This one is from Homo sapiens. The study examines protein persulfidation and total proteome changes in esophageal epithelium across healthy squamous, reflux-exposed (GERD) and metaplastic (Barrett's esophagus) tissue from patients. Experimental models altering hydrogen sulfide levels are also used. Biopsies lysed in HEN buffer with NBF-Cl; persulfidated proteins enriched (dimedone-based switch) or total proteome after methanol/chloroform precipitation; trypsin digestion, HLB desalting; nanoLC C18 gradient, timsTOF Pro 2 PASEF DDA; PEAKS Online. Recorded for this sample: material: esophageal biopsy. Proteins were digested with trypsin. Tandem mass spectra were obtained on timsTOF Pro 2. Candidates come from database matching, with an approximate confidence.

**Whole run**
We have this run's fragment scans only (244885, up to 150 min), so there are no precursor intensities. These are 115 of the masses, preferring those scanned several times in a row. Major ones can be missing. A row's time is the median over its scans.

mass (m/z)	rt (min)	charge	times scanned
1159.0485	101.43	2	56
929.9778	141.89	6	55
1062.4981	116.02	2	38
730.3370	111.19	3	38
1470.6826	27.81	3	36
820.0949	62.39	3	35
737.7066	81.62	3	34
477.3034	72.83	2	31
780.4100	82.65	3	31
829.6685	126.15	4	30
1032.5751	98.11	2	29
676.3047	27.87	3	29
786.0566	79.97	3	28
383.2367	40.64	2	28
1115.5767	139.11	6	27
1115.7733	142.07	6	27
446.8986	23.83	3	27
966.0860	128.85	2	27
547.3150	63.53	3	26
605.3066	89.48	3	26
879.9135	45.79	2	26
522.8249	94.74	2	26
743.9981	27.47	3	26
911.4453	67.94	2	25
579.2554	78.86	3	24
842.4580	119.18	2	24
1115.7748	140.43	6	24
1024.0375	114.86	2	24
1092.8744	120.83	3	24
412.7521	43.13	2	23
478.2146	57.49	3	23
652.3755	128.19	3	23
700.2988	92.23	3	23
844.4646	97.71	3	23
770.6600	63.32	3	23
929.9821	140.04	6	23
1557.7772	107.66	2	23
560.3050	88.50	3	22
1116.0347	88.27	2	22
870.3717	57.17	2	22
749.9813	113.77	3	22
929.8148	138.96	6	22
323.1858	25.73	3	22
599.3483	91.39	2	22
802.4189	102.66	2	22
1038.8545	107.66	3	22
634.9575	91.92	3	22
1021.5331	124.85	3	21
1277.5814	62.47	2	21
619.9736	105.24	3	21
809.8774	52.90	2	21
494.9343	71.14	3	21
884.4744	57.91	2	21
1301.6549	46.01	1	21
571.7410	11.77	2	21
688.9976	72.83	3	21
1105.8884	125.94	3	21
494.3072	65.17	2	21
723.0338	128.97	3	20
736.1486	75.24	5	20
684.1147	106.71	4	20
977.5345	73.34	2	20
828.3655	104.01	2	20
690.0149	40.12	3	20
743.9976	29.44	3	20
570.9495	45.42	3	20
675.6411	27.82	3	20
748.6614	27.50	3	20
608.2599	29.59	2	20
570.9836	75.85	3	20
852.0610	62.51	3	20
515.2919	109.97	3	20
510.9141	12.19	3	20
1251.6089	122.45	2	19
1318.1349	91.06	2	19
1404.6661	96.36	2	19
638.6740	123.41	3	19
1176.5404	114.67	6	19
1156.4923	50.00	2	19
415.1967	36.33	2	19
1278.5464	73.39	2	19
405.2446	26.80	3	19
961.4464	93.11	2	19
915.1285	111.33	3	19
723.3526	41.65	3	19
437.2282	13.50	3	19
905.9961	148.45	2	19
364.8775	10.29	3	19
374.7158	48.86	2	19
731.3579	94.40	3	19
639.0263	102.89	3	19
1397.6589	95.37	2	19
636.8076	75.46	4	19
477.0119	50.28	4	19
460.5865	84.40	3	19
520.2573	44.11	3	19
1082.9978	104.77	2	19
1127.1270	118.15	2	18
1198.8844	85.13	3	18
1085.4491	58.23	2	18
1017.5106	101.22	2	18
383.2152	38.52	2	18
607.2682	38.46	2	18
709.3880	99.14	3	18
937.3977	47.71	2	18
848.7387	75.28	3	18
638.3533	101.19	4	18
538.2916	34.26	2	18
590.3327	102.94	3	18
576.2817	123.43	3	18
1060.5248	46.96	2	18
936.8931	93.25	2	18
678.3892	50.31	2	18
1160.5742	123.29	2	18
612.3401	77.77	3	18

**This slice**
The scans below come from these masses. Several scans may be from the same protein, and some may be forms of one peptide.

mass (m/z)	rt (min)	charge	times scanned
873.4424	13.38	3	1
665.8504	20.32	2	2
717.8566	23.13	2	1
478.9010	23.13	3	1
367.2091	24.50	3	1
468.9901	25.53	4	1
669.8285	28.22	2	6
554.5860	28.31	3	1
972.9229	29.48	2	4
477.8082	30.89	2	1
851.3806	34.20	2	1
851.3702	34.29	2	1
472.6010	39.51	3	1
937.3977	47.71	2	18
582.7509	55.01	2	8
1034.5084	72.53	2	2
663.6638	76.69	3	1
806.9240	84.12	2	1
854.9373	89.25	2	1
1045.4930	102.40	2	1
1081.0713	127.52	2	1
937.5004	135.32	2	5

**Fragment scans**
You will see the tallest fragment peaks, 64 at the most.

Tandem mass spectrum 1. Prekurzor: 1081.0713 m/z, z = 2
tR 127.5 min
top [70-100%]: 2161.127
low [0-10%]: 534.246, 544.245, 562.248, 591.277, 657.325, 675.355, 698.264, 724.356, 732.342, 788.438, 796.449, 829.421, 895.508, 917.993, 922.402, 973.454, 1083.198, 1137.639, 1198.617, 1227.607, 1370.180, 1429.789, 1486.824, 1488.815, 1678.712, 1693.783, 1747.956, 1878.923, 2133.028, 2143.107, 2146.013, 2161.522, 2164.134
Interpretation: TPESFLGPSASSLVNLDSLVK (0.90)
Source protein: Epsin-3 (EPN3, Q9H201)
Identified fragments: 544.245 b5-18 | 562.248 b5 | 657.325 b6-18 | 732.342 b7 | 788.438 y7 | 829.421 b8 | 1429.789 y14 | 1486.824 y15 | 2161.127 prec

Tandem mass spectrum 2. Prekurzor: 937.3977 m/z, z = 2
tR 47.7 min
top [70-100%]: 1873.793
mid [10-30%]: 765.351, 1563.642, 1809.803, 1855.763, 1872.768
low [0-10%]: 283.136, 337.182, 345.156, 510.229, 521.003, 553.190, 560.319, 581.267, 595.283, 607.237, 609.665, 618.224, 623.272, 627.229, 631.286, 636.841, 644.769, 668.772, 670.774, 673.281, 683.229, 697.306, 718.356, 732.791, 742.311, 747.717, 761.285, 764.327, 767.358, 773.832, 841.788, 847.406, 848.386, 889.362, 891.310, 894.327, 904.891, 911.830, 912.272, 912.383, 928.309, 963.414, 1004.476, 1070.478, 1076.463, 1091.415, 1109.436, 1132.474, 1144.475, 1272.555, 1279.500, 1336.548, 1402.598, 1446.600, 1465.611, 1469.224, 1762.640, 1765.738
Interpretation: YFVQGMGYM[Dioxidation]PSASM[Oxidation]TR (0.20); else YFVQGM[Dioxidation]GYMPSASM[Oxidation]TR (0.20)
Source protein: Protein NDRG1 (NDRG1, Q92597), if the peptide is right
Identified fragments (top candidate): 510.229 y4 | 581.267 y5 | 595.283 b5 | 668.772 y12(2+) | 732.791 y13(2+) | 765.351 y7 | 1091.415 b9-18 | 1109.436 b9 | 1279.500 y11 | 1563.642 y14

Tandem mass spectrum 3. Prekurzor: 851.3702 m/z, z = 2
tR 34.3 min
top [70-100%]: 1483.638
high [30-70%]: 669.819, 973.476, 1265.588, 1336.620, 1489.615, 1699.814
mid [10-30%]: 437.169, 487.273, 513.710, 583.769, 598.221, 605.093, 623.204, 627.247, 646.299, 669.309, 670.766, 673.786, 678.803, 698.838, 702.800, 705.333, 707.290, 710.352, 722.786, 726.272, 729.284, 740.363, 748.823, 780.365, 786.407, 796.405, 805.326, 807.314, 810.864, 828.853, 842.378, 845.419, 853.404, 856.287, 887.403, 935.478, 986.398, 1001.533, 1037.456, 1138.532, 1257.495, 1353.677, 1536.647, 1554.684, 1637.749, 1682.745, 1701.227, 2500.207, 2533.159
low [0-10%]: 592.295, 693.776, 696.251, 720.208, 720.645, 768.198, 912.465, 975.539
Interpretation: VLSEMREQYEAM[Oxidation]AE (0.99)
Identified fragments: 437.169 y4 | 729.284 y6 | 842.378 prec-18(2+) | 845.419 b7 | 973.476 b8 | 1265.588 b10 | 1336.620 b11 | 1483.638 b12 | 1489.615 y12 | 1554.684 b13

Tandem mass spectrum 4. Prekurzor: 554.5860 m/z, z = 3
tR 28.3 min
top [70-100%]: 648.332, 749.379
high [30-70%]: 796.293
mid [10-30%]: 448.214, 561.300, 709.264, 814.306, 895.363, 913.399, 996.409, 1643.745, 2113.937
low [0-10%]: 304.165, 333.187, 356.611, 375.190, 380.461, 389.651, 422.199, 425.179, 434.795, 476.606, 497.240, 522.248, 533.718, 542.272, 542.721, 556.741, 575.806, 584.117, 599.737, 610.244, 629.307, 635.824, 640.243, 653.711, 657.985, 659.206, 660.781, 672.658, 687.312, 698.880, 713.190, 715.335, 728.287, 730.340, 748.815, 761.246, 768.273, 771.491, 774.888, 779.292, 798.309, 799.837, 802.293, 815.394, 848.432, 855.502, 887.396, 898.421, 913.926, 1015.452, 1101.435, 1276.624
Interpretation: SRTAS[Phospho]GSSVTSLDGTR (0.50); else SRT[Phospho]ASGSSVTSLDGTR (0.30); else S[Phospho]RTASGSSVTSLDGTR (0.15)
Source protein: Protein NDRG1 (NDRG1, Q92597)
Identified fragments (top candidate): 333.187 y3 | 375.190 y7(2+) | 448.214 y4 | 542.272 b6-98 | 542.721 b11-17(2+) | 561.300 y5 | 629.307 b7-98 | 640.243 b6 | 648.332 y6 | 709.264 b7-18 | 749.379 y7 | 796.293 b8-18 | 814.306 b8 | 815.394 b9-98 | 848.432 y8 | 895.363 b9-18 | 996.409 b10-18

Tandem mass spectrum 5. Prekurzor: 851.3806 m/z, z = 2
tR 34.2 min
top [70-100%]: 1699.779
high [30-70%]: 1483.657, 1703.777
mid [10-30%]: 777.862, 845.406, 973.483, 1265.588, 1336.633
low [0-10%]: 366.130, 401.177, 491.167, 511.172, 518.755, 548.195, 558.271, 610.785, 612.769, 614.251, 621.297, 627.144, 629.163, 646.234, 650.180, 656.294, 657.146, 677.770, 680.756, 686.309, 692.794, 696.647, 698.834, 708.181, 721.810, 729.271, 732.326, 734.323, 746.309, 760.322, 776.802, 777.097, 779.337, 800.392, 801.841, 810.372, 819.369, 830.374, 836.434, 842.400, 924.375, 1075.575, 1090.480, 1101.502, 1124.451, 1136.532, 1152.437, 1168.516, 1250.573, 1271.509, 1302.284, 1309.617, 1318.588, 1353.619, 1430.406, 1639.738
The same precursor as scan 3 and at about the same time. The peaks in common include that scan's b7, b8, b10, b11, b12 and y6.
Interpretation: VLSEMREQYEAM[Oxidation]AE (0.99)
Identified fragments: 366.130 y3 | 548.195 y5-18 | 729.271 y6 | 777.862 b13(2+) | 801.841 y13(2+) | 845.406 b7 | 973.483 b8 | 1124.451 y9-18 | 1136.532 b9 | 1265.588 b10 | 1318.588 b11-18 | 1336.633 b11 | 1483.657 b12

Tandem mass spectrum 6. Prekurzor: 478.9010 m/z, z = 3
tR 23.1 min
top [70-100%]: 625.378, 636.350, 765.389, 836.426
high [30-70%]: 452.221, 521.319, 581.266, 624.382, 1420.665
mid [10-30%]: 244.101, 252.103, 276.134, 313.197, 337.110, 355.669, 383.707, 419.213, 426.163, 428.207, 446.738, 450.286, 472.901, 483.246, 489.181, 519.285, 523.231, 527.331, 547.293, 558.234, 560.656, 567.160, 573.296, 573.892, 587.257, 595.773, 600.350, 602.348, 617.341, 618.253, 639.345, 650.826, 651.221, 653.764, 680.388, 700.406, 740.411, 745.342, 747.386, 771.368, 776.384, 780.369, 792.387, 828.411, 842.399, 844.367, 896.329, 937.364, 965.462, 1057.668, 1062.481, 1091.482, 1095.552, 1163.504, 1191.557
Interpretation: QVQNEAEDAKFR (0.99)
Source protein: Isoform long of Serine protease inhibitor Kazal-type 5 (SPINK5, Q9NQ38-3)
Identified fragments: 450.286 y3 | 452.221 b4-18 | 472.901 prec-18(3+) | 483.246 y8(2+) | 521.319 y4 | 581.266 b5-18 | 595.773 y10-17(2+) | 636.350 y5 | 747.386 y6-18 | 765.389 y6 | 836.426 y7 | 965.462 y8 | 1062.481 y9-17

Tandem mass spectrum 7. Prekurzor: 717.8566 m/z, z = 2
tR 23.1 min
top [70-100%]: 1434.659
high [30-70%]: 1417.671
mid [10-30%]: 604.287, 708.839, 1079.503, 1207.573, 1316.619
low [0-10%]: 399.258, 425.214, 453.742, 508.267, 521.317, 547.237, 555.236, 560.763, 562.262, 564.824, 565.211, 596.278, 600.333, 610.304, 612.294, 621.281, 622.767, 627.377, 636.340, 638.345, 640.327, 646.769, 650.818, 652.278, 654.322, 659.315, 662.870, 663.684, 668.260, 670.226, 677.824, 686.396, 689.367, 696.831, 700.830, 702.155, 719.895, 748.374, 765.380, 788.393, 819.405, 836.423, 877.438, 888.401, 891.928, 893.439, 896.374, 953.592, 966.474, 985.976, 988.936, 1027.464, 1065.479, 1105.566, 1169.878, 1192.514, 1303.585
The same neutral mass as scan 6, at another charge and at about the same time. Shared peaks include that scan's y4, y5, y6 and y7.
Interpretation: QVQNEAEDAKFR (0.99)
Source protein: Isoform long of Serine protease inhibitor Kazal-type 5 (SPINK5, Q9NQ38-3)
Identified fragments: 521.317 y4 | 604.287 y10(2+) | 636.340 y5 | 708.839 prec-18(2+) | 748.374 y6-17 | 765.380 y6 | 819.405 y7-17 | 836.423 y7 | 896.374 b8-18 | 1079.503 y9 | 1207.573 y10

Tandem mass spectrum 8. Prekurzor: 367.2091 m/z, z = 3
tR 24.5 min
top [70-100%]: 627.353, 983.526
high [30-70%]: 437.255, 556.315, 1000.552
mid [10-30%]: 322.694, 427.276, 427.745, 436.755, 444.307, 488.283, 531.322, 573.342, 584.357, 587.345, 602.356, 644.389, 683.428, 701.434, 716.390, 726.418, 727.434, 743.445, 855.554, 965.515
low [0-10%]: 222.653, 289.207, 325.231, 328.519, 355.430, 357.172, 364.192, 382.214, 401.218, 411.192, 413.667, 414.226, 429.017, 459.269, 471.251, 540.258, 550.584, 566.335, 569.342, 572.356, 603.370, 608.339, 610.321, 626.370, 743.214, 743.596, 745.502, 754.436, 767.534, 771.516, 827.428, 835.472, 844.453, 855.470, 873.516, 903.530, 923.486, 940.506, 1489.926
Interpretation: VQEVAELRR (0.99)
Source protein: CAP-Gly domain-containing linker protein 1 (CLIP1, P30622)
Identified fragments: 222.653 y3(2+) | 322.694 y5(2+) | 357.172 b3 | 427.276 y3-17 | 427.745 y7-18(2+) | 436.755 y7(2+) | 444.307 y3 | 556.315 y4-17 | 573.342 y4 | 626.370 y5-18 | 627.353 y5-17 | 644.389 y5 | 726.418 y6-17 | 743.445 y6 | 855.470 y7-17 | 983.526 y8-17 | 1000.552 y8

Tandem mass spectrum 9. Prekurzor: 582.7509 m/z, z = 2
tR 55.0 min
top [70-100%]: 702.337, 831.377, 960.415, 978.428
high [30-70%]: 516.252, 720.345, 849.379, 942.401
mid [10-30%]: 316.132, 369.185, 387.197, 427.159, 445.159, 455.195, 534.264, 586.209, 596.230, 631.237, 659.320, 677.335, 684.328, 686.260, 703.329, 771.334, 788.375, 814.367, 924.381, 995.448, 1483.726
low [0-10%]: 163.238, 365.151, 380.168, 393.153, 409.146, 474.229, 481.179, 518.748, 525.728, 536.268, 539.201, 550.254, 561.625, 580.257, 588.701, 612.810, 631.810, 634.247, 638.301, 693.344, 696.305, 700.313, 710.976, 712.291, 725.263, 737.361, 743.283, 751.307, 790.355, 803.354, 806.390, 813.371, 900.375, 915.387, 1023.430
Interpretation: none found

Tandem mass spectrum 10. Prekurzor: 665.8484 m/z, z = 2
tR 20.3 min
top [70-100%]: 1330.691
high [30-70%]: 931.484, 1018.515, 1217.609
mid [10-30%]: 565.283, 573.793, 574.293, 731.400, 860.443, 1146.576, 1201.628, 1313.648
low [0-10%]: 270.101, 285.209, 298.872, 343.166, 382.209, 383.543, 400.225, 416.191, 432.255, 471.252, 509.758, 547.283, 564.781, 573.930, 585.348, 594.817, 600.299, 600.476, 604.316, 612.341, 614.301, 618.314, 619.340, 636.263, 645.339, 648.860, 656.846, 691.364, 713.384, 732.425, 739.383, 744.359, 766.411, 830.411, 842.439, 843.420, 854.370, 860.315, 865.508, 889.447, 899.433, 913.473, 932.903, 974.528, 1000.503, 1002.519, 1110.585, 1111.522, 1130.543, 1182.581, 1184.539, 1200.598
Interpretation: IAQSAELADREK (0.99)
Source protein: Microtubule-actin cross-linking factor 1, isoforms 1/2/3/4/5 (MACF1, Q9UPN3)
Identified fragments: 382.209 b4-18 | 400.225 b4 | 432.255 y3 | 471.252 b5 | 509.758 y9(2+) | 547.283 y4 | 564.781 y10-18(2+) | 565.283 y10-17(2+) | 573.793 y10(2+) | 600.299 b6 | 618.314 y5 | 656.846 prec-18(2+) | 713.384 b7 | 731.400 y6 | 766.411 b8-18 | 842.439 y7-18 | 843.420 y7-17 | 860.443 y7 | 899.433 b9 | 913.473 y8-18 | 931.484 y8 | 1000.503 y9-18 | 1018.515 y9 | 1146.576 y10 | 1200.598 y11-17 | 1217.609 y11 | 1330.691 prec

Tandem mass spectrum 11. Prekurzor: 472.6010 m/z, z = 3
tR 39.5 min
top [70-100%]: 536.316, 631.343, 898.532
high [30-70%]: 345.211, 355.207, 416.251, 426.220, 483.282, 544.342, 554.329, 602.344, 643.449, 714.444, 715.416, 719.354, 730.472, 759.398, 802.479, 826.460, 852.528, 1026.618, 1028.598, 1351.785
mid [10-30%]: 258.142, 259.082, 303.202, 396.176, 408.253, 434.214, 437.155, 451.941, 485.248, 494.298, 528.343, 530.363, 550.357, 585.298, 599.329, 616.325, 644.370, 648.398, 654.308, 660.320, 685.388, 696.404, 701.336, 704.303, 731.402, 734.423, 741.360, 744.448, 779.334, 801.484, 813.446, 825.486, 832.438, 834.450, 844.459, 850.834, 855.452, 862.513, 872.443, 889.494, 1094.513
Interpretation: [Acetyl]-SM[Oxidation]LKPSGLKAPTK (0.99)
Source protein: CAP-Gly domain-containing linker protein 1 (CLIP1, P30622)
Identified fragments: 345.211 y3 | 416.251 y4 | 544.342 y5 | 714.444 y7 | 741.360 b7-18 | 801.484 y8 | 844.459 a8 | 872.443 b8 | 898.532 y9 | 1026.618 y10

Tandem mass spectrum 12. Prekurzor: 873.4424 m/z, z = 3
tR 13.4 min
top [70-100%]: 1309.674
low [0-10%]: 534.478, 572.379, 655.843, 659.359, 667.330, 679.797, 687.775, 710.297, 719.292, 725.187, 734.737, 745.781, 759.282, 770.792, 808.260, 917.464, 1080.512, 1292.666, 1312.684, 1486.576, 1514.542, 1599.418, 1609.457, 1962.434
Interpretation: LLPQAEMFEHLSGKLQQFMENK (0.60)
Source protein: Microtubule-actin cross-linking factor 1, isoforms 1/2/3/4/5 (MACF1, Q9UPN3), if the peptide is right
Identified fragments: 1309.674 b11

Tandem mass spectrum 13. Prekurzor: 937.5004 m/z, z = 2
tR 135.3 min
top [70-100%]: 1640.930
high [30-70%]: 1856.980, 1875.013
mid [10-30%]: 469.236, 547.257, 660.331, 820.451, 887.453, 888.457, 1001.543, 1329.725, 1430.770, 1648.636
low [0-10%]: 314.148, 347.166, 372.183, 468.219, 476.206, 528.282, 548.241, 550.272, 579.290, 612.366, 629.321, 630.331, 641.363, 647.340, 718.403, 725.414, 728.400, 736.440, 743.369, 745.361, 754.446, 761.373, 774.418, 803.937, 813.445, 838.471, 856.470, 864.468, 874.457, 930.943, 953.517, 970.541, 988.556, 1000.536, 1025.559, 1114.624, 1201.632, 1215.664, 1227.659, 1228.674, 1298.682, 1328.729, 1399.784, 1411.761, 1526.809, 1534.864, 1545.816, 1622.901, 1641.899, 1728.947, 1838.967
Interpretation: FSPLTTNLINLLAEN[Deamidated]GR (0.90)
Source protein: ATP synthase peripheral stalk subunit OSCP, mitochondrial (ATP5PO, P48047)
Identified fragments: 314.148 b3-18 | 347.166 y3 | 476.206 y4 | 528.282 b5-18 | 547.257 y5 | 629.321 b6-18 | 647.340 b6 | 660.331 y6 | 743.369 b7-18 | 761.373 b7 | 820.451 y15(2+) | 856.470 b8-18 | 874.457 b8 | 887.453 y8 | 970.541 b9-17 | 1000.536 y9 | 1227.659 y11 | 1328.729 y12 | 1411.761 y13-18 | 1622.901 y15-17

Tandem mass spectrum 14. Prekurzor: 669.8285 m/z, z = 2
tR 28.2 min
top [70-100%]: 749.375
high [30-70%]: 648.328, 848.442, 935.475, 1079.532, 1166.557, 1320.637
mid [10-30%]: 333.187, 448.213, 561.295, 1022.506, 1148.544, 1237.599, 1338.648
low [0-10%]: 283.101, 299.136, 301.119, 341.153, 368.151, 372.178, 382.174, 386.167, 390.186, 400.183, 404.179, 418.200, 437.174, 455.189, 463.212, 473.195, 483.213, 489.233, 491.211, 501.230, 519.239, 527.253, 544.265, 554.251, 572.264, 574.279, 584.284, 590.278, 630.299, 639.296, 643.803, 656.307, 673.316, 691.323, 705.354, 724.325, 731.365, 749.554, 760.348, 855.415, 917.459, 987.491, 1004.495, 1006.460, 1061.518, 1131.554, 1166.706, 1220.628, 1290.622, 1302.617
Interpretation: TASGSSVTSLDGTR (0.99)
Source protein: Protein NDRG1 (NDRG1, Q92597)
Identified fragments: 299.136 b4-18 | 333.187 y3 | 386.167 b5-18 | 404.179 b5 | 448.213 y4 | 463.212 a6 | 473.195 b6-18 | 491.211 b6 | 544.265 y5-17 | 561.295 y5 | 572.264 b7-18 | 590.278 b7 | 648.328 y6 | 673.316 b8-18 | 691.323 b8 | 731.365 y7-18 | 749.375 y7 | 760.348 b9-18 | 848.442 y8 | 917.459 y9-18 | 935.475 y9 | 1004.495 y10-18 | 1006.460 b11 | 1022.506 y10 | 1061.518 y11-18 | 1079.532 y11 | 1148.544 y12-18 | 1166.557 y12 | 1237.599 y13 | 1338.648 prec

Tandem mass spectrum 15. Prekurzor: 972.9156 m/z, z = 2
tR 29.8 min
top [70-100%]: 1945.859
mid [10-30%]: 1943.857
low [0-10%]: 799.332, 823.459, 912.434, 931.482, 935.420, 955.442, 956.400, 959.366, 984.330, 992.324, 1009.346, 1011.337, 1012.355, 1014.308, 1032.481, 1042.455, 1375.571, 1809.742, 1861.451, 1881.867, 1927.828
Interpretation: AAQTAEDAM[Oxidation]QIMEQM[Dioxidation]TK (0.15); else AAQTAEDAM[Oxidation]QIM[Dioxidation]EQMTK (0.15)
Source protein: CAP-Gly domain-containing linker protein 1 (CLIP1, P30622), if the peptide is right
Identified fragments (top candidate): 799.332 y6 | 912.434 y7

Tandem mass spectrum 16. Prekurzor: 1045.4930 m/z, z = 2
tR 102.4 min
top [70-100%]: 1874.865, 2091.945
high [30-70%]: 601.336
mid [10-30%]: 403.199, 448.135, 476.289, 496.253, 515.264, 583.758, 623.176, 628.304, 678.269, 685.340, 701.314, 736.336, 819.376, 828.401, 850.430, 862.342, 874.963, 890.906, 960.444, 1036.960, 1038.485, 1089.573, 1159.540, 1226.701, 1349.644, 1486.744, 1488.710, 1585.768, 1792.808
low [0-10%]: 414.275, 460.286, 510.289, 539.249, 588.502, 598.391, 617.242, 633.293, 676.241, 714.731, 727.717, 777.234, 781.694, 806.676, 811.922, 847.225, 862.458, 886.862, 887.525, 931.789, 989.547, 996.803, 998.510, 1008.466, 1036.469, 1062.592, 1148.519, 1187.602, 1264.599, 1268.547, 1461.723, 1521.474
Interpretation: SQPWDLTPM[Oxidation]LSSSEPWGR (0.60)
Source protein: Epsin-3 (EPN3, Q9H201), if the peptide is right
Identified fragments: 515.264 y4 | 828.401 b7 | 1036.469 prec-18(2+) | 1036.960 prec-17(2+) | 1148.519 y10-17 | 1874.865 y16

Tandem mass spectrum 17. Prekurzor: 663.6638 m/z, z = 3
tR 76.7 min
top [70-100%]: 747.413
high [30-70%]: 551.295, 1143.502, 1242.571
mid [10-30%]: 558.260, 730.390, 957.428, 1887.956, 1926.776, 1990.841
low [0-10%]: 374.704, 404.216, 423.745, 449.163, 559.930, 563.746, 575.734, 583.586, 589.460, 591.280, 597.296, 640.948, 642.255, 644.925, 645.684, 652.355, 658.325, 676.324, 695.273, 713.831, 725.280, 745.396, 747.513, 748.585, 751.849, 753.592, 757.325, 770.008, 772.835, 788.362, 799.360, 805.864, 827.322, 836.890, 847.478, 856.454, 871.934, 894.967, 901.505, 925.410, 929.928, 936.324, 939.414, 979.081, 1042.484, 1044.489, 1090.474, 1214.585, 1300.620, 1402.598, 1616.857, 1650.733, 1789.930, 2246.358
Interpretation: AEGPSREETWVPVFTQR (0.90)
Source protein: Annexin A9 (ANXA9, O76027)
Identified fragments: 423.745 y7(2+) | 551.295 y4 | 563.746 b10-17(2+) | 730.390 y6-17 | 747.413 y6 | 894.967 y15(2+) | 939.414 b9-18 | 957.428 b9 | 1143.502 b10 | 1214.585 a11 | 1242.571 b11

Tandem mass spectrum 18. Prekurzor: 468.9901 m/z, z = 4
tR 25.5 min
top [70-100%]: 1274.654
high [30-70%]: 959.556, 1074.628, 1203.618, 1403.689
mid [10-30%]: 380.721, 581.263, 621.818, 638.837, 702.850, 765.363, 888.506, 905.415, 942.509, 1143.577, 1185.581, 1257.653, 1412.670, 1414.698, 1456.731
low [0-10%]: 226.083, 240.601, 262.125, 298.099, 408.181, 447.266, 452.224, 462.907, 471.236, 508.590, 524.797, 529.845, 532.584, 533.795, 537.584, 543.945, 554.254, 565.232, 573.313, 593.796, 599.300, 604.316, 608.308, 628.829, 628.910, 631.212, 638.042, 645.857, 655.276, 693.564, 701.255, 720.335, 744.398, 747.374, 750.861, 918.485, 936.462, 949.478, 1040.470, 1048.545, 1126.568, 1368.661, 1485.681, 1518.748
Relative to scan 7, the neutral mass is about 438.23 Da heavier. Shifted by that mass: scan 7's y4 to 959.556 (y8 here), y6 to 1203.618 (y10 here), y7 to 1274.654 (y11 here).
Interpretation: QVQNEAEDAKFRQPGR (0.90)
Source protein: Isoform long of Serine protease inhibitor Kazal-type 5 (SPINK5, Q9NQ38-3)
Identified fragments: 380.721 y6(2+) | 452.224 b4-18 | 581.263 b5-18 | 593.796 y10-17(2+) | 628.829 y11-18(2+) | 750.861 y13-17(2+) | 888.506 y7 | 942.509 y8-17 | 959.556 y8 | 1203.618 y10 | 1257.653 y11-17 | 1274.654 y11 | 1403.689 y12

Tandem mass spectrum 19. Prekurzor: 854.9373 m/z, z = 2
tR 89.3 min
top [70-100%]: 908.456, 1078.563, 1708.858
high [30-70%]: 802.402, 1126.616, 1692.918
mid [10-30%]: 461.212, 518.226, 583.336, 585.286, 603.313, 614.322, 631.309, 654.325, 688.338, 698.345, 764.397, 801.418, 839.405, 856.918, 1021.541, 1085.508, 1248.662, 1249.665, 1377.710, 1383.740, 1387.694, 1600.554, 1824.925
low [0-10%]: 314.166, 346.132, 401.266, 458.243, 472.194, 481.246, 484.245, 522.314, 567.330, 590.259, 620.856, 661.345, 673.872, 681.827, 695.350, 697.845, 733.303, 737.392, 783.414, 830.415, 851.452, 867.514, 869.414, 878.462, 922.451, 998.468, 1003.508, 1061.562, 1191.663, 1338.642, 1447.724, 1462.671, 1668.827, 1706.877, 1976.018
Interpretation: M[Oxidation]ALEGIGIGSGQLGFSR (0.99)
Source protein: Epsin-3 (EPN3, Q9H201)
Identified fragments: 461.212 b4 | 518.226 b5 | 603.313 a6 | 631.309 b6 | 688.338 b7 | 737.392 y15-17(2+) | 764.397 y7 | 783.414 b8-18 | 801.418 b8 | 851.452 y8 | 908.456 y9 | 1021.541 y10 | 1078.563 y11 | 1191.663 y12 | 1248.662 y13 | 1249.665 y13 isotope | 1377.710 y14 | 1447.724 b15 | 1708.858 prec

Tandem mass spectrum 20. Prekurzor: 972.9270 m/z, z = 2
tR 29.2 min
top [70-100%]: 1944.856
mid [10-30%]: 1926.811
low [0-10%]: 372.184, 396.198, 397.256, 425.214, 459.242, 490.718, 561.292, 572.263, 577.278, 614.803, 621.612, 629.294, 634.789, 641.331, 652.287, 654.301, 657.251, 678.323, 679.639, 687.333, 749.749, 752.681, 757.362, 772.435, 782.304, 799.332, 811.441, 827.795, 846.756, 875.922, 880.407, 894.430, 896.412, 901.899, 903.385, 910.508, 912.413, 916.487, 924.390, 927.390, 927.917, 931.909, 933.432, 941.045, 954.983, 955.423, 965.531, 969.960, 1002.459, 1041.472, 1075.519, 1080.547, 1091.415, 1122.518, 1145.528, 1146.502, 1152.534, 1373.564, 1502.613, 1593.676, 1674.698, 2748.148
Interpretation: AAQTAEDAM[Dioxidation]QIMEQM[Oxidation]TK (0.35); else AAQTAEDAM[Dioxidation]QIM[Oxidation]EQMTK (0.05)
Source protein: CAP-Gly domain-containing linker protein 1 (CLIP1, P30622), if the peptide is right
Identified fragments (top candidate): 372.184 b4 | 425.214 b5-18 | 572.263 b6 | 652.287 y5 | 896.412 y7 | 901.899 y15(2+) | 1373.564 y11 | 1502.613 y12 | 1674.698 y14

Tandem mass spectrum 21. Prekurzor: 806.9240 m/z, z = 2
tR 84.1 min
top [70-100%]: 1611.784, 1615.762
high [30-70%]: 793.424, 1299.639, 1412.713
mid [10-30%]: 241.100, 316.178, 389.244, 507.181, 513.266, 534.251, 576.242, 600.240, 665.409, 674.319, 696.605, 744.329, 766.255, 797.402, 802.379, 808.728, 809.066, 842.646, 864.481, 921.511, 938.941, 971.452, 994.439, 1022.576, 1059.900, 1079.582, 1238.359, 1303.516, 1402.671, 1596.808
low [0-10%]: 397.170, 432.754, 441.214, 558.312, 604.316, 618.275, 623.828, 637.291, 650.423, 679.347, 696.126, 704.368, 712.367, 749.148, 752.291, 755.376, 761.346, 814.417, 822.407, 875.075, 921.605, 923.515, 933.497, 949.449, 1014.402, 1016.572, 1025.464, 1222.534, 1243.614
Interpretation: SIIGM[Dioxidation]GTGAGAYILTR (0.90)
Source protein: Protein NDRG1 (NDRG1, Q92597)
Identified fragments: 389.244 y3 | 432.754 y8(2+) | 534.251 b5 | 665.409 y5 | 674.319 b7-18 | 802.379 b9-18 | 864.481 y8 | 921.511 y9 | 1022.576 y10 | 1079.582 y11 | 1299.639 y13 | 1412.713 y14

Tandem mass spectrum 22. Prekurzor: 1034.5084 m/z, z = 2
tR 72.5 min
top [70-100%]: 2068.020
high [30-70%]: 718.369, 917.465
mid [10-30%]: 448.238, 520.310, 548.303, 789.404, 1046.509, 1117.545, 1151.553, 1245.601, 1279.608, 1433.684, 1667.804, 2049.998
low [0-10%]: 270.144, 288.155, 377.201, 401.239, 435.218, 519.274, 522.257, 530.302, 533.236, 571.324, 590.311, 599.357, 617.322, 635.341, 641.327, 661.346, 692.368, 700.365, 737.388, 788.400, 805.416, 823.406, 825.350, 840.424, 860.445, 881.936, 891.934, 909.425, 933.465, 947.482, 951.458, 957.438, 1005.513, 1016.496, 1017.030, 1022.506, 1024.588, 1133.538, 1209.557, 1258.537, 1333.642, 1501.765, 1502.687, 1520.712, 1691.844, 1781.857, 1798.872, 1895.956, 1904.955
Interpretation: SSLIFSTSQAEGAAGAAAATEK (0.99)
Source protein: Protein FAM83H (FAM83H, Q6ZRV2)
Identified fragments: 270.144 b3-18 | 288.155 b3 | 377.201 y3 | 401.239 b4 | 448.238 y4 | 519.274 y5 | 520.310 a5 | 530.302 b5-18 | 548.303 b5 | 590.311 y6 | 617.322 b6-18 | 635.341 b6 | 661.346 y7 | 700.365 y8-18 | 718.369 y8 | 789.404 y9 | 805.416 b8-18 | 823.406 b8 | 860.445 y10 | 881.936 y19-18(2+) | 917.465 y11 | 933.465 b9-18 | 947.482 y20(2+) | 1022.506 b10 | 1046.509 y12 | 1117.545 y13 | 1133.538 b11-18 | 1151.553 b11 | 1245.601 y14 | 1279.608 b13 | 1433.684 y16 | 1502.687 y17-18 | 1520.712 y17 | 2068.020 prec

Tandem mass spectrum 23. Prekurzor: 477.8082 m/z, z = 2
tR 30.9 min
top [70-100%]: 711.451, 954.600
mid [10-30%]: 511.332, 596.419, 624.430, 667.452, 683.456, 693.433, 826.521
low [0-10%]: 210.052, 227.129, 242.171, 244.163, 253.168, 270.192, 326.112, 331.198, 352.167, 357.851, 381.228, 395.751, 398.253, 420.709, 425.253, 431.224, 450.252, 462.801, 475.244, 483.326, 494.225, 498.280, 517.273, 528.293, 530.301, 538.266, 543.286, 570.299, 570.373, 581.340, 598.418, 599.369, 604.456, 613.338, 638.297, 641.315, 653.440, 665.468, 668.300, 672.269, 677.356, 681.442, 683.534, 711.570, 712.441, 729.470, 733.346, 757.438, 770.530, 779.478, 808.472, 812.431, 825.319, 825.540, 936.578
Interpretation: LRQLLSPK (0.99)
Source protein: Protein FAM83H (FAM83H, Q6ZRV2)
Identified fragments: 244.163 y2 | 253.168 b2-17 | 270.192 b2 | 331.198 y3 | 381.228 b3-17 | 395.751 b7-18(2+) | 398.253 b3 | 511.332 b4 | 624.430 b5 | 683.456 a6 | 693.433 b6-18 | 711.451 b6

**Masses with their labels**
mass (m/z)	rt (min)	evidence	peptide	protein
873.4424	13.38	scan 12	LLPQAEMFEHLSGKLQQFMENK (uncertain)	MACF1, if the peptide is right
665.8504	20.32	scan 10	IAQSAELADREK	MACF1
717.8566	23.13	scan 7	QVQNEAEDAKFR	SPINK5
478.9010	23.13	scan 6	QVQNEAEDAKFR	SPINK5
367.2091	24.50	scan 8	VQEVAELRR	CLIP1
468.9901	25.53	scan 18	QVQNEAEDAKFRQPGR	SPINK5
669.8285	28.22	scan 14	TASGSSVTSLDGTR	NDRG1
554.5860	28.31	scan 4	SRTAS[Phospho]GSSVTSLDGTR (site uncertain)	NDRG1
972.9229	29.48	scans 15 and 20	AAQTAEDAM[Dioxidation]QIMEQM[Oxidation]TK (only a guess)	CLIP1, if the peptide is right
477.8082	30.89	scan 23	LRQLLSPK	FAM83H
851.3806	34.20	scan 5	VLSEMREQYEAM[Oxidation]AE	-
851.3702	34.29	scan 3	VLSEMREQYEAM[Oxidation]AE	-
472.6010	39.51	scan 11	[Acetyl]-SM[Oxidation]LKPSGLKAPTK	CLIP1
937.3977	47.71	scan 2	YFVQGMGYM[Dioxidation]PSASM[Oxidation]TR (only a guess)	NDRG1, if the peptide is right
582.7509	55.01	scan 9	unknown	-
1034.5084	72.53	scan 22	SSLIFSTSQAEGAAGAAAATEK	FAM83H
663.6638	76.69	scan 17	AEGPSREETWVPVFTQR	ANXA9
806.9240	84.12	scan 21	SIIGM[Dioxidation]GTGAGAYILTR	NDRG1
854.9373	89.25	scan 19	M[Oxidation]ALEGIGIGSGQLGFSR	EPN3
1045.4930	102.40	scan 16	SQPWDLTPM[Oxidation]LSSSEPWGR (uncertain)	EPN3, if the peptide is right
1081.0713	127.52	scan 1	TPESFLGPSASSLVNLDSLVK	EPN3
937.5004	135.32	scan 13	FSPLTTNLINLLAEN[Deamidated]GR	ATP5PO

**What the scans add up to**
- Scans 1 and 19: 2 peptides of Epsin-3 (EPN3, Q9H201). These scans cover residues 154-170 and 495-515 of its 632 residues. Scan 16 may belong here too.
- Scans 4, 14 and 21: 3 peptides of Protein NDRG1 (NDRG1, Q92597). These scans cover residues 133-148 and 326-341 of its 394 residues. Scan 2 may belong here too.
- Scans 6, 7 and 18: 2 peptides of Isoform long of Serine protease inhibitor Kazal-type 5 (SPINK5, Q9NQ38-3). These scans cover residues 918-933 of its 1094 residues.
- Scans 8 and 11: 2 peptides of CAP-Gly domain-containing linker protein 1 (CLIP1, P30622). These scans cover residues 2-14 and 523-531 of its 1438 residues. Scans 15 and 20 may belong here too.
- Scans 22 and 23: 2 peptides of Protein FAM83H (FAM83H, Q6ZRV2). These scans cover residues 684-705 and 969-976 of its 1179 residues.